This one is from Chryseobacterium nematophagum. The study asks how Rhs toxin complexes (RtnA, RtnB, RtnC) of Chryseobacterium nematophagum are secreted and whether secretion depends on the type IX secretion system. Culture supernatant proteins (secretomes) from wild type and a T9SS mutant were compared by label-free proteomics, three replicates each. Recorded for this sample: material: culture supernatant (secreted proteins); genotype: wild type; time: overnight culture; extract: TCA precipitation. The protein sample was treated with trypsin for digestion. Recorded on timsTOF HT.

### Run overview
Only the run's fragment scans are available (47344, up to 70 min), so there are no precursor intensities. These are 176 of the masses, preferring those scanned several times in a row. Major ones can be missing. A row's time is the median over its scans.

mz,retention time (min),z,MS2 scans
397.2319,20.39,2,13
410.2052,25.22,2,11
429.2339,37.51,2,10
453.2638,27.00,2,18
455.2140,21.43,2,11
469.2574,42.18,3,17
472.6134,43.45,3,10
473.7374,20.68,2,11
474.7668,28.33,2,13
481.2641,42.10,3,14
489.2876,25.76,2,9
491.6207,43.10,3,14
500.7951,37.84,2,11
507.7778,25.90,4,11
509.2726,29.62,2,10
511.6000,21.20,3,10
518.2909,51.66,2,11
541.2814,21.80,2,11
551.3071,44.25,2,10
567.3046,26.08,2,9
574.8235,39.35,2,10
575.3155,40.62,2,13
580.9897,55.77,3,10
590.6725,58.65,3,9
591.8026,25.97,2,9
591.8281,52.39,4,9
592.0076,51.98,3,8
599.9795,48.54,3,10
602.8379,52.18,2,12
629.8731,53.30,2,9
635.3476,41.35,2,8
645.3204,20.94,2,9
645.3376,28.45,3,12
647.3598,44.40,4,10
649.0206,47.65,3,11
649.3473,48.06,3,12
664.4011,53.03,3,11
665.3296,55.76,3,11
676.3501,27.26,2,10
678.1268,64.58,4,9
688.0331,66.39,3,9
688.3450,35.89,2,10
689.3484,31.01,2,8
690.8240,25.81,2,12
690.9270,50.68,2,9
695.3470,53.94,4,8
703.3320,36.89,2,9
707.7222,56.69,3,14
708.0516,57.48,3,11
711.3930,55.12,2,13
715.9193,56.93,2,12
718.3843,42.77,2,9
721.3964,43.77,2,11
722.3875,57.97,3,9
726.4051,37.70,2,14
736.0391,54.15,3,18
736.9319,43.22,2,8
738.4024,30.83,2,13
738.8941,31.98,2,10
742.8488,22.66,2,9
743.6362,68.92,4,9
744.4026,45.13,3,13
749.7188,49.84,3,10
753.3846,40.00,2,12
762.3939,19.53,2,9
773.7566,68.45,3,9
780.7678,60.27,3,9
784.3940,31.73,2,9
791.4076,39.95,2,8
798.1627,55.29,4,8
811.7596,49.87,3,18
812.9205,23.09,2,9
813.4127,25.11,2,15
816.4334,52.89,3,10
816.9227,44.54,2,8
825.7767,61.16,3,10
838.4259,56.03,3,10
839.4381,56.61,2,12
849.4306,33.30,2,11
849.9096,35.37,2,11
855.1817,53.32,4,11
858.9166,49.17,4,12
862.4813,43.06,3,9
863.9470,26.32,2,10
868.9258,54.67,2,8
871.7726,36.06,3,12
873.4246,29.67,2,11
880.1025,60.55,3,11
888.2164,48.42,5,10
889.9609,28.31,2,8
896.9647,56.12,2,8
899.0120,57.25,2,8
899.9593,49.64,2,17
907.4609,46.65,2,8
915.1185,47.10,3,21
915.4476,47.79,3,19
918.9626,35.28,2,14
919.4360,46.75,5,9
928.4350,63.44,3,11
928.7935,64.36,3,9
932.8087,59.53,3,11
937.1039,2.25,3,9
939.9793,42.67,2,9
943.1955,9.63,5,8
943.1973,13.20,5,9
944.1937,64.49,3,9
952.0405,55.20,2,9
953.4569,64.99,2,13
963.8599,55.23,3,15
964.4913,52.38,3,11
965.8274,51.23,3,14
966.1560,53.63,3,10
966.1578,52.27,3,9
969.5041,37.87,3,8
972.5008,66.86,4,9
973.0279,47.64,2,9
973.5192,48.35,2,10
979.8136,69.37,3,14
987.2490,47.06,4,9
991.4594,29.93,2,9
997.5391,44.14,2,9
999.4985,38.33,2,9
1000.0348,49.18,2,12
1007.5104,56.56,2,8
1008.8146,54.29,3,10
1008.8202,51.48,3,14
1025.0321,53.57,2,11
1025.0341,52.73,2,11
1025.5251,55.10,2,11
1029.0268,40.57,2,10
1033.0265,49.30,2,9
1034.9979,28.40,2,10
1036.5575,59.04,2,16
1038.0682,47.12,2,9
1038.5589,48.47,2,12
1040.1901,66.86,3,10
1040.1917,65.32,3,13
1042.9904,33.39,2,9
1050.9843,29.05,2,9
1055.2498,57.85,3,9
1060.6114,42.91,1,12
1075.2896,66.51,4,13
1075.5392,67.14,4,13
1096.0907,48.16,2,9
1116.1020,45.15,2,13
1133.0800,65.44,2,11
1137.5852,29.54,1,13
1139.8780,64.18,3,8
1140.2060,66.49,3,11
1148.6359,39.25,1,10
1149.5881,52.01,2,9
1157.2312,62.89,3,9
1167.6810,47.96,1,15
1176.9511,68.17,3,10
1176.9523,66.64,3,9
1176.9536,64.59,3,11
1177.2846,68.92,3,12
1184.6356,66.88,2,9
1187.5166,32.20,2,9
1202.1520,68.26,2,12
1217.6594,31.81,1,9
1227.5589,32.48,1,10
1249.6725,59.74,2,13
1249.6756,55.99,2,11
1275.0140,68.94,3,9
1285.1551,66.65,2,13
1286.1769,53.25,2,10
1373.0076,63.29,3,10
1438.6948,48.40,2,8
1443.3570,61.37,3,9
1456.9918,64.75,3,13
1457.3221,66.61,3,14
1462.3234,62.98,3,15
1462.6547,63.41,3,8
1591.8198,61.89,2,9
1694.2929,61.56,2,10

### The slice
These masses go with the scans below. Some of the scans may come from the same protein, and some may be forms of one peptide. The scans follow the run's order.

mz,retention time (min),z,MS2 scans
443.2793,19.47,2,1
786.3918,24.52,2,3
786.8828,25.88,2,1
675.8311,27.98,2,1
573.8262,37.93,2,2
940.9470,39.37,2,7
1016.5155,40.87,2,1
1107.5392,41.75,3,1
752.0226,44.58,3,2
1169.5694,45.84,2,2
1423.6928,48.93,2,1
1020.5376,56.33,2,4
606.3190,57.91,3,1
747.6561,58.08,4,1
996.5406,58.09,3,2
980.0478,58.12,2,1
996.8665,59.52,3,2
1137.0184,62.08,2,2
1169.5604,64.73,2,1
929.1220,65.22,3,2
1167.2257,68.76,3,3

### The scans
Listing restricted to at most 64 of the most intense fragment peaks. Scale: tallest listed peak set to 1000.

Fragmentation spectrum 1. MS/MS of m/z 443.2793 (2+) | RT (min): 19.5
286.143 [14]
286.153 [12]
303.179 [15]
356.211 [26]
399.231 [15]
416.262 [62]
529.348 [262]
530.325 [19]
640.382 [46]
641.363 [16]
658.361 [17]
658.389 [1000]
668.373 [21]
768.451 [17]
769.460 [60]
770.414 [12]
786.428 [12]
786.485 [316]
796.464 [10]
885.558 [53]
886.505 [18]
Peptide call: VKEILQR (prob. 0.99)
Fragment ions:
286.15	y2-17
303.18	y2
416.26	y3
529.35	y4
640.38	y5-18
641.36	y5-17
658.39	y5
769.46	y6-17
786.49	y6
885.56	precursor

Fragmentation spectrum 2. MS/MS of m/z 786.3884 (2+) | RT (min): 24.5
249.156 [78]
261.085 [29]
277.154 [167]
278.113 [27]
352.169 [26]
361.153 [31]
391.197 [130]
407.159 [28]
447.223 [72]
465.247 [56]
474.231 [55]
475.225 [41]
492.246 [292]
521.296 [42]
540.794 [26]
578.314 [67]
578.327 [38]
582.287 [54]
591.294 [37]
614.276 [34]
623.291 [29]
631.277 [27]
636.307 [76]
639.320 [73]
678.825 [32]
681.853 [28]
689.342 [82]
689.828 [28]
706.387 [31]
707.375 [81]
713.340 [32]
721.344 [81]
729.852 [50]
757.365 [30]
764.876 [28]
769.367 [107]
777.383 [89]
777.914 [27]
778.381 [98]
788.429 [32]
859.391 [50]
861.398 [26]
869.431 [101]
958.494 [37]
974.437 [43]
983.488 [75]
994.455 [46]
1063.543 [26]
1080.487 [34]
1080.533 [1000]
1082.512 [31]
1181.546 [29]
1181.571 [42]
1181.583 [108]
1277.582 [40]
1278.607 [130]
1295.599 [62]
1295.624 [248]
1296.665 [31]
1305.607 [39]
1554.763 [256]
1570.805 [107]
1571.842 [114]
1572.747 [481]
Peptide call: IYNTPNYQGTTATK (prob. 0.99)
Fragment ions:
249.16	a2
277.15	b2
278.11	int(YN)
391.20	b3
474.23	b4-18
475.23	b4-17
492.25	b4
521.30	y5
578.31	y6
582.29	y11-18^2
591.29	y11^2
639.32	y12-18^2
689.34	y7-17
721.34	y13-17^2
729.85	y13^2
777.38	precursor-18^2
869.43	y8
983.49	y9
994.46	b8
1080.53	y10
1181.58	y11
1278.61	y12-17
1295.62	y12

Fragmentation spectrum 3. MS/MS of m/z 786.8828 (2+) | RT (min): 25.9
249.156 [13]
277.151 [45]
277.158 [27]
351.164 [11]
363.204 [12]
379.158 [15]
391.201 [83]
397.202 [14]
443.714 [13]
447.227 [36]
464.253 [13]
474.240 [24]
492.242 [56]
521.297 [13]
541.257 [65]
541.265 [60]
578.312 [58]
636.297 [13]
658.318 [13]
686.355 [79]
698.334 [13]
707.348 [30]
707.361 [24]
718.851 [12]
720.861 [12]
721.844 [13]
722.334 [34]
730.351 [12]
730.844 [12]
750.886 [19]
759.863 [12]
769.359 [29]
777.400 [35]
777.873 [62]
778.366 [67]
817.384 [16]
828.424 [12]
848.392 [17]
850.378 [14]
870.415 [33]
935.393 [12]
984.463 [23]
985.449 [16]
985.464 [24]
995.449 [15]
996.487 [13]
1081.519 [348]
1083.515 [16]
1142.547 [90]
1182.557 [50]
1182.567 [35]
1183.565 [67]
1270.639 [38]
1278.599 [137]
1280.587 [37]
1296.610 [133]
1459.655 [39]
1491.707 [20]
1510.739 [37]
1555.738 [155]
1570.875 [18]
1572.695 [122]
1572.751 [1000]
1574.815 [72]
Compared with scan 2, this peptide measures about 0.99 Da heavier. Shared peaks include scan 2's b2, b3, b4, y5 and y6. Shifted by that mass: that scan's b8 to 995.45, y8 to 870.42, y9 to 984.46, y10 to 1081.52, y11 to 1182.57.
Peptide call: IYNTPNYQ(+0.98)GTTATK (prob. 0.99)
Fragment ions:
249.16	a2
277.16	b2
363.20	a3
391.20	b3
464.25	a4
474.24	b4-18
492.24	b4
521.30	y5
541.27	y10^2
578.31	y6
707.36	y7
730.35	y13^2
777.87	precursor-18^2
778.37	precursor-17^2
848.39	b7-18
870.42	y8
984.46	y9
985.46	y9 iso1
995.45	b8
1081.52	y10
1182.57	y11
1278.60	y12-18
1296.61	y12
1459.66	y13
1572.75	precursor

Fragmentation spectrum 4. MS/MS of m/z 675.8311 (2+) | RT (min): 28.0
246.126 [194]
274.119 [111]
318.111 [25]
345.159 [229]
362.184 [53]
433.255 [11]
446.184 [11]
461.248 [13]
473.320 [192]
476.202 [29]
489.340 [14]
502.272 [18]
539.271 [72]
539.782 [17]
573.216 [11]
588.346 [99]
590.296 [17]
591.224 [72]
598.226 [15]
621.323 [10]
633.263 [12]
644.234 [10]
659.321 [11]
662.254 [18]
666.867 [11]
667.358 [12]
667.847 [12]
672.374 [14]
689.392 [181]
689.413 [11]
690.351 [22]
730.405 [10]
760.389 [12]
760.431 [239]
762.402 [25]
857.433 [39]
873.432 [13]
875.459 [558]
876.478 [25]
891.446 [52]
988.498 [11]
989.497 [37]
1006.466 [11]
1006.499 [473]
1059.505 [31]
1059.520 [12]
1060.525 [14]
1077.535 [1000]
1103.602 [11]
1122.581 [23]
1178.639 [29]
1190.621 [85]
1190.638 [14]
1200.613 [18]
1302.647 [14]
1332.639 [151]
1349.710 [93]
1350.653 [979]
Peptide call: C(+57.02)IAMDATDGLKR (prob. 0.99)
Fragment ions:
246.13	a2
274.12	b2
318.11	int(AMD)
345.16	b3
473.32	y4
476.20	b4
539.27	y10^2
573.22	b5-18
588.35	y5
591.22	b5
672.37	y6-17
689.39	y6
760.43	y7
875.46	y8
988.50	y9-18
1006.50	y9
1059.52	y10-18
1060.53	y10-18 iso1
1077.54	y10
1190.62	y11
1350.65	precursor

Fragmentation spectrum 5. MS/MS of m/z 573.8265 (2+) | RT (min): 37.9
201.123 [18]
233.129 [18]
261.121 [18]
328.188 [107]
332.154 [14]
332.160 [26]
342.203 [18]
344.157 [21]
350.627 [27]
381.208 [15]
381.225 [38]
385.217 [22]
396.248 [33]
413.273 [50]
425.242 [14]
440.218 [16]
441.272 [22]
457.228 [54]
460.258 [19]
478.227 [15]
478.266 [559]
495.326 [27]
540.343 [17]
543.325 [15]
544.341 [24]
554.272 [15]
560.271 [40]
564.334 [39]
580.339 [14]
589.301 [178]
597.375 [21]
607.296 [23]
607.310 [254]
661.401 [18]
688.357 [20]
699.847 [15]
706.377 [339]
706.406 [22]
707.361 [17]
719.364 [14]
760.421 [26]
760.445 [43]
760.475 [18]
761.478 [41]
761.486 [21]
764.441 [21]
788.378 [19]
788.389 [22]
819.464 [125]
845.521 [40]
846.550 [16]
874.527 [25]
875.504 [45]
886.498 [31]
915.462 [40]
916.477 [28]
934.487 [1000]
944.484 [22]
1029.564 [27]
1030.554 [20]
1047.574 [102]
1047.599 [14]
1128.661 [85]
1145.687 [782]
Peptide call: VIDLVEPYAK (prob. 0.99)
Fragment ions:
201.12	y2-17
328.19	b3
332.16	int(PYA)
342.20	int(IDL)
381.21	y3
441.27	b4
457.23	int(DLVE)
460.26	y4-18
478.27	y4
540.34	b5
589.30	y5-18
607.31	y5
706.38	y6
819.46	y7
916.48	y8-18
934.49	y8
1029.56	y9-18
1030.55	y9-17
1047.57	y9

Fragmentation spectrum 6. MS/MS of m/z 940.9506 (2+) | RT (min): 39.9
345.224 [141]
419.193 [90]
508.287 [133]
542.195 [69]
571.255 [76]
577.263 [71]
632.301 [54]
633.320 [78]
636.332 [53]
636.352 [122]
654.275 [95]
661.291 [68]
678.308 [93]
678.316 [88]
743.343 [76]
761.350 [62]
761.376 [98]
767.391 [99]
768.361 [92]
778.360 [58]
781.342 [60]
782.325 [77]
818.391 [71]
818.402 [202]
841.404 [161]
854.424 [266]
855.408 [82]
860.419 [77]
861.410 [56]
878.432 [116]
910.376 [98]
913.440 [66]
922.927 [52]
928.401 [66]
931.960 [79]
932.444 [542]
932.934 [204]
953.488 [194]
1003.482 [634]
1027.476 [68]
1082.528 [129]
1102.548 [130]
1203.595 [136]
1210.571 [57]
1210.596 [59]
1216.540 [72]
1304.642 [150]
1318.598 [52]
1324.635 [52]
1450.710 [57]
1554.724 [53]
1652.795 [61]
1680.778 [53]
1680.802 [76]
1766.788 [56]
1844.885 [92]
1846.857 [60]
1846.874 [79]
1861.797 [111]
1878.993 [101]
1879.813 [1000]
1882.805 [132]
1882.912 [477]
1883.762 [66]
Peptide call: SLNDFTTVANGGATLDER (prob. 0.99)
Fragment ions:
419.19	y3
577.26	b5
633.32	y5
678.31	b6
761.35	b7-18
761.38	y7
818.40	y8
860.42	b8-18
878.43	b8
932.44	y9
1003.48	y10
1102.55	y11
1203.60	y12
1304.64	y13
1680.78	y16
Likely also present: IDVDNNQEVSMQYGIR/2 at m/z 940.95, with y3 345.22, y4 508.29, y6 767.39, y7 854.42, b8 928.40, y8 953.49, y9 1082.53, y11 1324.64

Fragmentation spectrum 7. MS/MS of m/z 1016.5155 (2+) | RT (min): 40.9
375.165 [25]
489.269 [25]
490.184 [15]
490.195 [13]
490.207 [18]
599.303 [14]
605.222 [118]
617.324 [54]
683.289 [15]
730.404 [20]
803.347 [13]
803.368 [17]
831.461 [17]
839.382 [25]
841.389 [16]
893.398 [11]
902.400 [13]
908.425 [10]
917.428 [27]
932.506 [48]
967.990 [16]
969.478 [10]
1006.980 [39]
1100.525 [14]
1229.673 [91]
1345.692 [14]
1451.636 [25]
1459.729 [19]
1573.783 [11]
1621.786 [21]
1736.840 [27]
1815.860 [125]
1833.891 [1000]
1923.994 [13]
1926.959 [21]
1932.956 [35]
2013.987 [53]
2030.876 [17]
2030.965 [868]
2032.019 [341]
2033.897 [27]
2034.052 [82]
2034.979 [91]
Peptide call: VVPYNDDPSITTIQDINK (prob. 0.99)
Fragment ions:
375.17	int(PYN)
489.27	y4
490.20	int(PYND)
605.22	int(PYNDD)
617.32	y5
730.40	y6
803.35	b7
831.46	y7
932.51	y8
1100.53	b10
1229.67	y11
1459.73	y13
1573.78	y14
1736.84	y15
1815.86	y16-18
1833.89	y16
1932.96	y17
2032.02	precursor

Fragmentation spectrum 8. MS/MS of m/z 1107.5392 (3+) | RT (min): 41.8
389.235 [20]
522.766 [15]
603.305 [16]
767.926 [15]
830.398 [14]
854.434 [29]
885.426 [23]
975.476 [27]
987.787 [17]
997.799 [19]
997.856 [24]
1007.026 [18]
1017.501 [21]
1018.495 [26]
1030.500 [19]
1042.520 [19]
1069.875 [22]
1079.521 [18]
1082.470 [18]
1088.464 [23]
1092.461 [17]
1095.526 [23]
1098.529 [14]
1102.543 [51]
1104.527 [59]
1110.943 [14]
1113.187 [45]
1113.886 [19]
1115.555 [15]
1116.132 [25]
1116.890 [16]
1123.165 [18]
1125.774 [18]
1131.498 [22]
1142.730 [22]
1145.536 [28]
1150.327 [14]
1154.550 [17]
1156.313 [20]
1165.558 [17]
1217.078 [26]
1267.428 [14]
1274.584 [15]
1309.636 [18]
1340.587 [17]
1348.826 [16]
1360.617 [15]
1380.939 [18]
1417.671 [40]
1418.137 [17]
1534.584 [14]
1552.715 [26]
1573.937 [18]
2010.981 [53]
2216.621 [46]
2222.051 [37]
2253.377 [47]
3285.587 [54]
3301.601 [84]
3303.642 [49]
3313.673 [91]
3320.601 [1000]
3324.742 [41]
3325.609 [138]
Peptide call: KYTVSSYNVGSTPNDGVQIFSTSDGNNVEIK (prob. 0.90)
Fragment ions:
389.24	y3
854.43	y16^2
885.43	b17^2
975.48	y9
1017.50	y19^2
1042.52	b9
1079.52	b20^2
1102.54	y21-18^2
1145.54	y11-18
1217.08	b23^2
1274.58	b24^2
2010.98	b19
2222.05	y21
3320.60	precursor

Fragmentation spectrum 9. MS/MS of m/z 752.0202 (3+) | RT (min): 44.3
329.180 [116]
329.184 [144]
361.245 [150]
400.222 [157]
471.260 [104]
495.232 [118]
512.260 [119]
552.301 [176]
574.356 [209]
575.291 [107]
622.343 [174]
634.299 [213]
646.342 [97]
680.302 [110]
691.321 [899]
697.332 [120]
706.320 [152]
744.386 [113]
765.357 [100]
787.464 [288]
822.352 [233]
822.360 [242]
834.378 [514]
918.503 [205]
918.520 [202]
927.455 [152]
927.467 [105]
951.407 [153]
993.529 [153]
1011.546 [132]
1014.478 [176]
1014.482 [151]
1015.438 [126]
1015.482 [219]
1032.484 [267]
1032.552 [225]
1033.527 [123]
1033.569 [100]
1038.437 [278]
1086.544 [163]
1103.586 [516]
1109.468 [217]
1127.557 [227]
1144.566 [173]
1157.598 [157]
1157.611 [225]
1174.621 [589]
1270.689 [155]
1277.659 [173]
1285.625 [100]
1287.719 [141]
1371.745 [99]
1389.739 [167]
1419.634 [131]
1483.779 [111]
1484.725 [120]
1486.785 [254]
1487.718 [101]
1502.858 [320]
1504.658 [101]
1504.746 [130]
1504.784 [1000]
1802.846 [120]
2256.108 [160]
Peptide call: MPSAVGYQPTLASEMGAMQER (prob. 0.90)
Fragment ions:
634.30	y5
691.32	y6
706.32	b7
822.36	y7
834.38	b8
951.41	y8
1014.48	b10-18
1015.48	b10-18 iso1
1032.48	b10
1038.44	y9
1109.47	y10
1127.56	b11-18
1285.63	b13-18
Likely also present: SQIAANMNVNVTLK/2 at m/z 751.90, with b3 329.18, y3 361.25, b4 400.22, b5 471.26, y5 574.36, y7 787.46, y8 918.50, y9 1032.55, y10 1103.59, y11 1174.62, y12 1287.72

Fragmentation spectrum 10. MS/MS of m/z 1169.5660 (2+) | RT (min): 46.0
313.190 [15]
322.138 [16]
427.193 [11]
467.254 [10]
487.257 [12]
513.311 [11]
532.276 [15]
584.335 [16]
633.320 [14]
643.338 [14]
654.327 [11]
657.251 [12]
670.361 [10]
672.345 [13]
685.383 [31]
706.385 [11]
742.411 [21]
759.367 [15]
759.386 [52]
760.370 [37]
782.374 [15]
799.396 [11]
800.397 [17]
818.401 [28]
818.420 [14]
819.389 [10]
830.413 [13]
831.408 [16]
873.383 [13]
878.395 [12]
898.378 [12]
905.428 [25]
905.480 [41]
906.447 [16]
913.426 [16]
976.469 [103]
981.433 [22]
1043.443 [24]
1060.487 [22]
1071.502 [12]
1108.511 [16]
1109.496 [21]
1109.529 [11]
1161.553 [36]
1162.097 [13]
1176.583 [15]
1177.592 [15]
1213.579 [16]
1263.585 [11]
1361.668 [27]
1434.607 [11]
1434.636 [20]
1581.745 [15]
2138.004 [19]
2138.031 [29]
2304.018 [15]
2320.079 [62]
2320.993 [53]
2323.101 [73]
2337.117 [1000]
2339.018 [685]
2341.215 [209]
Peptide call: LSDQNLQDFTTVASGGATLDER (prob. 0.90)
Fragment ions:
532.28	y4
633.32	y5
782.37	b7-17
799.40	b7
800.40	y8-18
818.40	y8
905.43	y9
976.47	y10
1060.49	y20-18^2
1176.58	y12
1177.59	y12 iso1
1263.59	b11
2138.00	y20
Likely also present: VVNVTATGYYYYDAPNSQWK/2 at m/z 1170.06, with b3 313.19, b7 685.38, b8 742.41, y7 830.41, y9 1108.51, y11 1434.64

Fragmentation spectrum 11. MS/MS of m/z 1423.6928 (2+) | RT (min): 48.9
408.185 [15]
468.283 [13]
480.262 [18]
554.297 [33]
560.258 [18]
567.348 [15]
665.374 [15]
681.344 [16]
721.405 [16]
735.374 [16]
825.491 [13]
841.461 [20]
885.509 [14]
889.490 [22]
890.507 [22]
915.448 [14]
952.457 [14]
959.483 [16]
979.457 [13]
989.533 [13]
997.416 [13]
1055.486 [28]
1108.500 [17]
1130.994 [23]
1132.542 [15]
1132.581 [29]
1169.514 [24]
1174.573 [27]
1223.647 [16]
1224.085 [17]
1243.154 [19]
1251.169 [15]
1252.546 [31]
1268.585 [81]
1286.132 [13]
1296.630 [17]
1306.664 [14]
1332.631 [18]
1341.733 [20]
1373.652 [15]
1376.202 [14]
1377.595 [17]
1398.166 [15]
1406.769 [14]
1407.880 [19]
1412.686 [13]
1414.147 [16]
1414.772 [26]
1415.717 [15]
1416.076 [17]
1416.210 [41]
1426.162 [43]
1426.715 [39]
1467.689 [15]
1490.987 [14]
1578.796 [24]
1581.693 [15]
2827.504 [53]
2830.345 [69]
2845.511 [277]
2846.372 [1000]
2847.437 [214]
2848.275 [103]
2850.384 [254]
Peptide call: LATNTAYDFGDVPVSYDQPAGALYAAR (prob. 0.90)
Fragment ions:
480.26	y4
554.30	b6-18
721.41	y7
735.37	b7
889.49	y9
979.46	b9-18
1132.58	y11
1169.51	b11
1224.09	y23^2
1268.59	b12
1578.80	y15
2846.37	precursor

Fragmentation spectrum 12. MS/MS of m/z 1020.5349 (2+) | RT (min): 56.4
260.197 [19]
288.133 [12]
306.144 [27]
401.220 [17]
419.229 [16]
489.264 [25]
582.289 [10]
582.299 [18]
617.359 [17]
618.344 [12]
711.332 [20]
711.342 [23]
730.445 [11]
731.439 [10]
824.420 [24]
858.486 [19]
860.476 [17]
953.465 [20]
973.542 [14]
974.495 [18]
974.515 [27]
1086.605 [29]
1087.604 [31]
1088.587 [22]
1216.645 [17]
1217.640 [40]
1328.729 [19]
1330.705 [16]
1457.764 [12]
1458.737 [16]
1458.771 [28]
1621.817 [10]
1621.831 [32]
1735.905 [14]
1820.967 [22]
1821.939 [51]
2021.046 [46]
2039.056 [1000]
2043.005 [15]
Peptide call: no reliable match
Some peaks fit a peptide that may have been co-isolated: AFSLYELELDQIKNDLK/2 at m/z 1020.03, with y2 260.20, b3 306.14, b4 419.23, y4 489.26, b5 582.29, y5 617.36, b6 711.33, y6 730.45, b7 824.42, b8 953.47, y15 1820.97

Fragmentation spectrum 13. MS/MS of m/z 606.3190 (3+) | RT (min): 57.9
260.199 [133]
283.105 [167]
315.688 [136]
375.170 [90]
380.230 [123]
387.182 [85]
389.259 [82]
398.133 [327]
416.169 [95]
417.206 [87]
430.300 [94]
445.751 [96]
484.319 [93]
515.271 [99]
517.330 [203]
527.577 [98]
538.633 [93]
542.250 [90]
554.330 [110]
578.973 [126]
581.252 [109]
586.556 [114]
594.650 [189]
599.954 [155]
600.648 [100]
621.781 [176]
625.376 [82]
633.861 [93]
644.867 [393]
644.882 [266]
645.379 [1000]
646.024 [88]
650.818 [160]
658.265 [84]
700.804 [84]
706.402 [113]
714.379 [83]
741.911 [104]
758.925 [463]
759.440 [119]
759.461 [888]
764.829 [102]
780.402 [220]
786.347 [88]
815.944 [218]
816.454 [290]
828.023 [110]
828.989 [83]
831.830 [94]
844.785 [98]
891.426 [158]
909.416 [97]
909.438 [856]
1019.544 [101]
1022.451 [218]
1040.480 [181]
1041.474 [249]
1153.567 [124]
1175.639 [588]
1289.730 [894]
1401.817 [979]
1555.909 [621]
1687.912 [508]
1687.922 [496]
Peptide call: EGNDLLREMLESGIIK (prob. 0.99)
Fragment ions:
260.20	y2
283.11	b3-18
380.23	y7^2
398.13	b4-18
430.30	y4
445.75	y8^2
517.33	y5
600.65	precursor-17^3
644.87	y11^2
650.82	b11^2
758.93	y13^2
759.46	y7
780.40	b7-18
815.94	y14^2
909.44	b8-18
1019.54	y9
1040.48	b9-18
1041.47	b9-17
1153.57	b10-18
1175.64	y10
1401.82	y12
1687.91	y15

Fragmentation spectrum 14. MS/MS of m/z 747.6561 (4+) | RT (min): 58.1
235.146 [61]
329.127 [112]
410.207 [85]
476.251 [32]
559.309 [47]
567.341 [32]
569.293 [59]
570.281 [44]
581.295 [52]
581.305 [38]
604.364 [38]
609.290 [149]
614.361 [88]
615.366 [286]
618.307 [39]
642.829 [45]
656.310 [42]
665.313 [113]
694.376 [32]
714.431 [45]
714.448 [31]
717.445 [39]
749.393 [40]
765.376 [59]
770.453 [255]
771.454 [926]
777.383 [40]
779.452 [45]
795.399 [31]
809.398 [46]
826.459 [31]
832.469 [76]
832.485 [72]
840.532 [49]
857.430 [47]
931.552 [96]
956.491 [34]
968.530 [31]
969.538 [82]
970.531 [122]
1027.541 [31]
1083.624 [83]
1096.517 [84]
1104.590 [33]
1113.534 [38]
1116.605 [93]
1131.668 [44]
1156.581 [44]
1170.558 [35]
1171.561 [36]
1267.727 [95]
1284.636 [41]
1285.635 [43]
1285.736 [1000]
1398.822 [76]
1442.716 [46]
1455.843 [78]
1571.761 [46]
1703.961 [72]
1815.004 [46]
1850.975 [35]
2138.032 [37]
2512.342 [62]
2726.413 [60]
Peptide call: FLSQPFHVAEQFTGIPGSLVDIKDTIK (prob. 0.99)
Fragment ions:
476.25	b4
569.29	int(PGSLVD)
570.28	b10-17^2
604.36	y5
642.83	b11^2
717.45	y6
795.40	b14^2
832.49	y7
857.43	b7
931.55	y8
956.49	b8
1027.54	b9
1131.67	y10
1156.58	b10
1267.73	y12-18
1284.64	b11
1285.64	b11 iso1
1285.74	y12
1398.82	y13
1455.84	y14
1571.76	b14-18
1703.96	y16
1815.00	y17-17
2512.34	b23

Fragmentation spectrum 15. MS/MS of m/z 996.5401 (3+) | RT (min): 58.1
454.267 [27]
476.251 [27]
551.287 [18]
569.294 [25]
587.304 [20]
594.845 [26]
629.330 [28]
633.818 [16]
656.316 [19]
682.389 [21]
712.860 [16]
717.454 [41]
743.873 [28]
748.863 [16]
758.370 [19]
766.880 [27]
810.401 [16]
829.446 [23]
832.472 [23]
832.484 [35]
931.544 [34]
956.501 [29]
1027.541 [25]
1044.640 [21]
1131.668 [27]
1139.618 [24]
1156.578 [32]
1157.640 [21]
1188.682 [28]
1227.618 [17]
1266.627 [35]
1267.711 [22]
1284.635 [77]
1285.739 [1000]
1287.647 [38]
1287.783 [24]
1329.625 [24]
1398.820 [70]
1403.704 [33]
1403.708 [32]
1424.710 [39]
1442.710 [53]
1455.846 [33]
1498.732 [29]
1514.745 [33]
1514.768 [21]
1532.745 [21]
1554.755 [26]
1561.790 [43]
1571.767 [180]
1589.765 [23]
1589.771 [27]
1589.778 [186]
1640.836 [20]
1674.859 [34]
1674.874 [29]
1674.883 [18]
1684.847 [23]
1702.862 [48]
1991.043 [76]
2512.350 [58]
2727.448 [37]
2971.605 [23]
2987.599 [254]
The same neutral mass as scan 14, in a different charge state and at about the same time. Recurring here: that scan's b23, y6, y7, y8, y10, y12, y13 and y14.
Peptide call: FLSQPFHVAEQFTGIPGSLVDIKDTIK (prob. 0.99)
Fragment ions:
454.27	int(PGSLV)
476.25	b4
569.29	int(PGSLVD)
594.85	y11^2
633.82	b11-18^2
717.45	y6
758.37	b13-17^2
766.88	b13^2
832.47	y7
931.54	y8
956.50	b8
1027.54	b9
1044.64	y9
1131.67	y10
1156.58	b10
1188.68	y11
1266.63	b11-18
1267.71	y12-18
1284.64	b11
1285.74	y12
1398.82	y13
1455.85	y14
1514.75	b13-18
1532.75	b13
1561.79	a14
1571.77	b14-18
1589.78	b14
1674.87	a15
1684.85	b15-18
1702.86	b15
2512.35	b23
2727.45	y25
2987.60	precursor

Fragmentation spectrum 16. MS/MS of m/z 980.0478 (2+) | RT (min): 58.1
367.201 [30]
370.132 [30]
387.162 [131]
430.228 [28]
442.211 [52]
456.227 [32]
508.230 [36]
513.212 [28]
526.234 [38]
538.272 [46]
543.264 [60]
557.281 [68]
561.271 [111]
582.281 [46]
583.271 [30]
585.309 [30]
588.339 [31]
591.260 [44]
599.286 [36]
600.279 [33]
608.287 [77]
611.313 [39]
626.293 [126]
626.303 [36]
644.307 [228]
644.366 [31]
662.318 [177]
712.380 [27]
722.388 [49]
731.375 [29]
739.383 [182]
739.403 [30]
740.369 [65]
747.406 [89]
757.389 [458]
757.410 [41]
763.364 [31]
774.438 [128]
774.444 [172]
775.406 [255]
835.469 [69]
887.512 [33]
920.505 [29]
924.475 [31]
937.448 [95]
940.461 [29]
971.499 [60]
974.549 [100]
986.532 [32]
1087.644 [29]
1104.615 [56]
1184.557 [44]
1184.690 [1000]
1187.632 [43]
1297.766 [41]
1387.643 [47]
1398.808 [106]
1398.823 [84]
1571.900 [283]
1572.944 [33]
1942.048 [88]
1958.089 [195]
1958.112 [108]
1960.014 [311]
Peptide call: GMATSITIPISIPSTLTGAK (prob. 0.90)
Fragment ions:
543.26	b6-18
561.27	b6
644.31	b7-18
662.32	b7
747.41	a8
757.39	b8-18
757.41	y8-17
774.44	y8
775.41	b8
887.51	y9
974.55	y10
1087.64	y11
1184.69	y12
1297.77	y13
1398.82	y14

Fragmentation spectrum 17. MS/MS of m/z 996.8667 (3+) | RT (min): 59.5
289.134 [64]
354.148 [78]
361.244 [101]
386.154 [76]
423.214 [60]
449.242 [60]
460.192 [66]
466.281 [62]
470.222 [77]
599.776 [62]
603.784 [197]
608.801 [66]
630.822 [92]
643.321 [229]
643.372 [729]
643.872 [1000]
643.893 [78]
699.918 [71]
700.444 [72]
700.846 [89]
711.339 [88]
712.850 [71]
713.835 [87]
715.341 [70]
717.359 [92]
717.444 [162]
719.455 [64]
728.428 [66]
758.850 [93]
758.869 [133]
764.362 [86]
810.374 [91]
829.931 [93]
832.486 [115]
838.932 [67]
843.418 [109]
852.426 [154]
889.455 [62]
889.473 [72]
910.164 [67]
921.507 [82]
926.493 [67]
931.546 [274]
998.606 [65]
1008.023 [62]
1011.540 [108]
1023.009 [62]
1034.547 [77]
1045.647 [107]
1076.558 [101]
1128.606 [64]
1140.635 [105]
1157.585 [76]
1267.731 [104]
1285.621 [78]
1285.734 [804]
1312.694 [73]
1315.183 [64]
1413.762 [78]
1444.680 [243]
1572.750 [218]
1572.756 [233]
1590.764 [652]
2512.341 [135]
Relative to scan 15, this peptide measures about 0.98 Da heavier. Shared peaks include that scan's y6, y7, y8 and y12. Shifted by that mass: that scan's b11 to 1285.62, b14 to 1590.76.
Peptide call: FLSQ(+0.98)PFHVAEQFTGIPGSLVDIKDTIK (prob. 0.65); alternatively FLSQPFHVAEQ(+0.98)FTGIPGSLVDIKDTIK (prob. 0.20)
Fragment ions for the leading candidate:
361.24	y3
466.28	y8^2
643.32	b11^2
643.37	y12^2
643.87	y12^2 iso1
699.92	y13^2
717.44	y6
728.43	y14^2
758.85	b13-17^2
832.49	y7
843.42	b15-18^2
852.43	b15^2
931.55	y8
1008.02	y19-17^2
1157.59	b10
1267.73	y12-18
1285.62	b11
1285.73	y12
1312.69	y24-17^2
1572.75	b14-18
1590.76	b14
2512.34	y23

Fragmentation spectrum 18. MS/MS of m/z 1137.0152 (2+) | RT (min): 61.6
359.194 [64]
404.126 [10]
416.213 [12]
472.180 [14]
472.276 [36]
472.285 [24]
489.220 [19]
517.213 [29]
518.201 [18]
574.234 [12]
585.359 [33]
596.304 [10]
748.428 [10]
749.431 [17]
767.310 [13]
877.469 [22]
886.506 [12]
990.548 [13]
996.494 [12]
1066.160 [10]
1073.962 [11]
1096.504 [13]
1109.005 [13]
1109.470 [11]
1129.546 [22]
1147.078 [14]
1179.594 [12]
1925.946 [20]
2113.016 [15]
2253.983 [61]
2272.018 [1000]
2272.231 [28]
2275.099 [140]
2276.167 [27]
Peptide call: C(+57.02)ANGTGGYC(+57.02)DNLLEYLLPDK (prob. 0.90)
Fragment ions:
359.19	y3
472.28	y4
585.36	y5
748.43	y6
877.47	y7
990.55	y8
2113.02	y19

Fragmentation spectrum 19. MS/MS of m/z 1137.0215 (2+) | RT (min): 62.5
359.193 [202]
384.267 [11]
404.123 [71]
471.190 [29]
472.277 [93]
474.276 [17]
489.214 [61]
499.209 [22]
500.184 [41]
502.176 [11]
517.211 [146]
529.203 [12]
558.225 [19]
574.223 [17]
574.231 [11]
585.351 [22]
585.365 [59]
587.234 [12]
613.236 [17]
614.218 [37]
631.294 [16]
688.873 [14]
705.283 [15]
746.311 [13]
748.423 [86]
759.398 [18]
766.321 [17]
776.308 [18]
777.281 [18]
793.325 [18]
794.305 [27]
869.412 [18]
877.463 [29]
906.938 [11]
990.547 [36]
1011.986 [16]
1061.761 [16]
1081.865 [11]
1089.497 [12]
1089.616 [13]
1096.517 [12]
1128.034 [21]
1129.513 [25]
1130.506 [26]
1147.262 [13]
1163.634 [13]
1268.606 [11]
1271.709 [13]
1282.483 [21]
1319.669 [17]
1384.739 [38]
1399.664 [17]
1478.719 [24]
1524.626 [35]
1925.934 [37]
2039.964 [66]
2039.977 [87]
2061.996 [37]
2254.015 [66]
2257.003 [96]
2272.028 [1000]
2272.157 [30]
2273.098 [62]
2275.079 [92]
The same precursor as scan 18. Recurring here: that scan's y3, y4, y5, y6, y7 and y8.
Peptide call: C(+57.02)ANGTGGYC(+57.02)DNLLEYLLPDK (prob. 0.90)
Fragment ions:
359.19	y3
472.28	y4
585.37	y5
748.42	y6
877.46	y7
990.55	y8

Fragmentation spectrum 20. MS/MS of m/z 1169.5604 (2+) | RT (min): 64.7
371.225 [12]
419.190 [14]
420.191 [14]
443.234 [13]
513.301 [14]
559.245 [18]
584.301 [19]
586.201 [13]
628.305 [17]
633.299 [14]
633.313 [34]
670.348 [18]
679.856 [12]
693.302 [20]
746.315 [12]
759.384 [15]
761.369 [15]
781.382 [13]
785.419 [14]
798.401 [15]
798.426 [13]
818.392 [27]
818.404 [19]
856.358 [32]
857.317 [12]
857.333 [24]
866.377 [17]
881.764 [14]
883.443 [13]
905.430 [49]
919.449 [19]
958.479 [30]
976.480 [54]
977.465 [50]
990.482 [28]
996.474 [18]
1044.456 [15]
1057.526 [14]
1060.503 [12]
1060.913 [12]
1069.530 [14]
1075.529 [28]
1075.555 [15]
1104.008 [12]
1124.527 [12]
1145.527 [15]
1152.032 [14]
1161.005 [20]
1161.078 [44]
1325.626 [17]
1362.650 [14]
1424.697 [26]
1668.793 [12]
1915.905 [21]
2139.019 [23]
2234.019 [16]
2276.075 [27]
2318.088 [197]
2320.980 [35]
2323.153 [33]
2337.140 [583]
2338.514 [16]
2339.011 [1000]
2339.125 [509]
Same precursor as scan 10, but 19 min later. Recurring here: that scan's y5, y8, y9 and y10.
Peptide call: LSDQNLQDFTTVASGGATLDER (prob. 0.90)
Fragment ions:
419.19	y3
633.31	y5
761.37	y7
781.38	b7-18
818.40	y8
905.43	y9
976.48	y10
1044.46	b9-17
1057.53	y11-18
1060.50	y20-18^2
1075.53	y11
1104.01	y21-18^2
1145.53	b10-17
1362.65	b12
1424.70	y14

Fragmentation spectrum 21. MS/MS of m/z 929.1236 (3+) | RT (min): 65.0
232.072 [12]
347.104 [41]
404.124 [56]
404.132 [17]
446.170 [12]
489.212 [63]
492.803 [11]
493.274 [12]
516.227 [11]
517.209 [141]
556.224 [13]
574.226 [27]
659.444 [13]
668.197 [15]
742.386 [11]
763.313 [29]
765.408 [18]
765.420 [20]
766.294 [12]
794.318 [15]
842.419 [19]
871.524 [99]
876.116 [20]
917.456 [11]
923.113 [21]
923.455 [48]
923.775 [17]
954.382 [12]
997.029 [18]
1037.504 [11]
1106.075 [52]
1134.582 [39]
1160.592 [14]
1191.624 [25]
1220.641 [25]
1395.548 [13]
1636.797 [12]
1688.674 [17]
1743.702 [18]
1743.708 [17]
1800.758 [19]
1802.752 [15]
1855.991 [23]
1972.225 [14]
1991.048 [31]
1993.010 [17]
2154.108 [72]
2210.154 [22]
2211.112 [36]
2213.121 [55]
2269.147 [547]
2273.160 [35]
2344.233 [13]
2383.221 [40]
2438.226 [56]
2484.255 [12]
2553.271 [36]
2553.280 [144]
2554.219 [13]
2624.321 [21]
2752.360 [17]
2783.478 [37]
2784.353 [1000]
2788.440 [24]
Peptide call: C(+57.02)ANGTGGYC(+57.02)DNLLEYLLPDKLLGTK (prob. 0.90)
Fragment ions:
232.07	b2
492.80	y9^2
659.44	y6
871.52	y8
923.11	precursor-18^3
923.46	precursor-17^3
1220.64	y22^2
1688.67	b15
2383.22	y21

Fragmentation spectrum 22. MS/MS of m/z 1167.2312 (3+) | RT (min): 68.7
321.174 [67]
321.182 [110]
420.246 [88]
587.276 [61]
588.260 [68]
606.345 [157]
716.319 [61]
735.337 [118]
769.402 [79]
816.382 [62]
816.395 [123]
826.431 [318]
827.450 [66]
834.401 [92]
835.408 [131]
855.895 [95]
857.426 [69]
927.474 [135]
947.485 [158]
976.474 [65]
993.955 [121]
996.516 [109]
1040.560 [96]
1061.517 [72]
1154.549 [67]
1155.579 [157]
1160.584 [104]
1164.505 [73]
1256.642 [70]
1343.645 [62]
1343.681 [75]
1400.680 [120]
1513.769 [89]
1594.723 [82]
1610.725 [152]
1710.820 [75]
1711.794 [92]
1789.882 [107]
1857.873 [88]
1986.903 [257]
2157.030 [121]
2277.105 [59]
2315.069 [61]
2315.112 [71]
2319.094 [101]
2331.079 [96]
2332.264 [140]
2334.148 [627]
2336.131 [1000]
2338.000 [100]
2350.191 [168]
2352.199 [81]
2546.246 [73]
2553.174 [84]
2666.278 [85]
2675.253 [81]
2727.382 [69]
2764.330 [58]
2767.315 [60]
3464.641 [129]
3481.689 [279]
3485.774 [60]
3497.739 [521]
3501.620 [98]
Peptide call: AGATEASFVLNTGDNYVFELGSTDLTGYSVVSSK (prob. 0.99)
Fragment ions:
321.17	y3
420.25	y4
588.26	b7
606.35	y6
735.34	b8
769.40	y7
816.38	b9-18
826.43	y8
834.40	b9
927.47	y9
947.49	b10
1040.56	y10
1061.52	b11
1155.58	y11
1256.64	y12
1343.68	y13
1400.68	y14
1513.77	y15
1594.72	b16-17
1710.82	b17
1789.88	y17
1857.87	b18
1986.90	b19
2157.03	b21
2553.17	y24
2666.28	y25

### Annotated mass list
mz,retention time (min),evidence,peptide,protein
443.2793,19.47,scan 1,VKEILQR,atpD
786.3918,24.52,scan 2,IYNTPNYQGTTATK,GEVED domain-containing protein (A0A3M7LE63)
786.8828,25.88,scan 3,IYNTPNYQ(+0.98)GTTATK,GEVED domain-containing protein (A0A3M7LE63)
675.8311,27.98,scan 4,C(+57.02)IAMDATDGLKR,atpD
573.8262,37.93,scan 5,VIDLVEPYAK,atpD
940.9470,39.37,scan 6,SLNDFTTVANGGATLDER,GEVED domain-containing protein (A0A3M7LE63)
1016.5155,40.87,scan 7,VVPYNDDPSITTIQDINK,GEVED domain-containing protein (A0A3M7LE63)
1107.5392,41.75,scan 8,KYTVSSYNVGSTPNDGVQIFSTSDGNNVEIK,GEVED domain-containing protein (A0A3M7LE63)
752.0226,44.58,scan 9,MPSAVGYQPTLASEMGAMQER,atpD
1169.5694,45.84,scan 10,LSDQNLQDFTTVASGGATLDER,GEVED domain-containing protein (A0A3M7LE63)
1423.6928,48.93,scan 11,LATNTAYDFGDVPVSYDQPAGALYAAR,GEVED domain-containing protein (A0A3M7LE63)
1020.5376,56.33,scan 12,unknown,-
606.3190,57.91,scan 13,EGNDLLREMLESGIIK,atpD
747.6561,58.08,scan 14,FLSQPFHVAEQFTGIPGSLVDIKDTIK,atpD
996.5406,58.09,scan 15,FLSQPFHVAEQFTGIPGSLVDIKDTIK,atpD
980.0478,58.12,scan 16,GMATSITIPISIPSTLTGAK,GEVED domain-containing protein (A0A3M7LE63)
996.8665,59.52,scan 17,FLSQ(+0.98)PFHVAEQFTGIPGSLVDIKDTIK (site uncertain),atpD
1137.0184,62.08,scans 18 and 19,C(+57.02)ANGTGGYC(+57.02)DNLLEYLLPDK,GEVED domain-containing protein (A0A3M7LE63)
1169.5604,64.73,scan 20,LSDQNLQDFTTVASGGATLDER,GEVED domain-containing protein (A0A3M7LE63)
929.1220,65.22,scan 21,C(+57.02)ANGTGGYC(+57.02)DNLLEYLLPDKLLGTK,GEVED domain-containing protein (A0A3M7LE63)
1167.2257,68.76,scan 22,AGATEASFVLNTGDNYVFELGSTDLTGYSVVSSK,GEVED domain-containing protein (A0A3M7LE63)

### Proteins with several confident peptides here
- Scans 1, 4, 5, 9, 13, 14, 15 and 17: 6 peptides of ATP synthase subunit beta (atpD, A0A3M7L8I3). These scans cover residues 59-70, 138-147, 191-206, 299-319, 398-404 and 437-463 of its 502 residues.
- Scans 2, 3, 6, 7, 8, 10, 11, 16, 18, 19, 20, 21 and 22: 10 peptides of GEVED domain-containing protein (D1632_04955, A0A3M7LE63). These scans cover residues 385-402, 511-530, 587-608, 828-854, 1259-1272, 1364-1394, 1397-1430, 1440-1464 and 1527-1544 of its 1876 residues.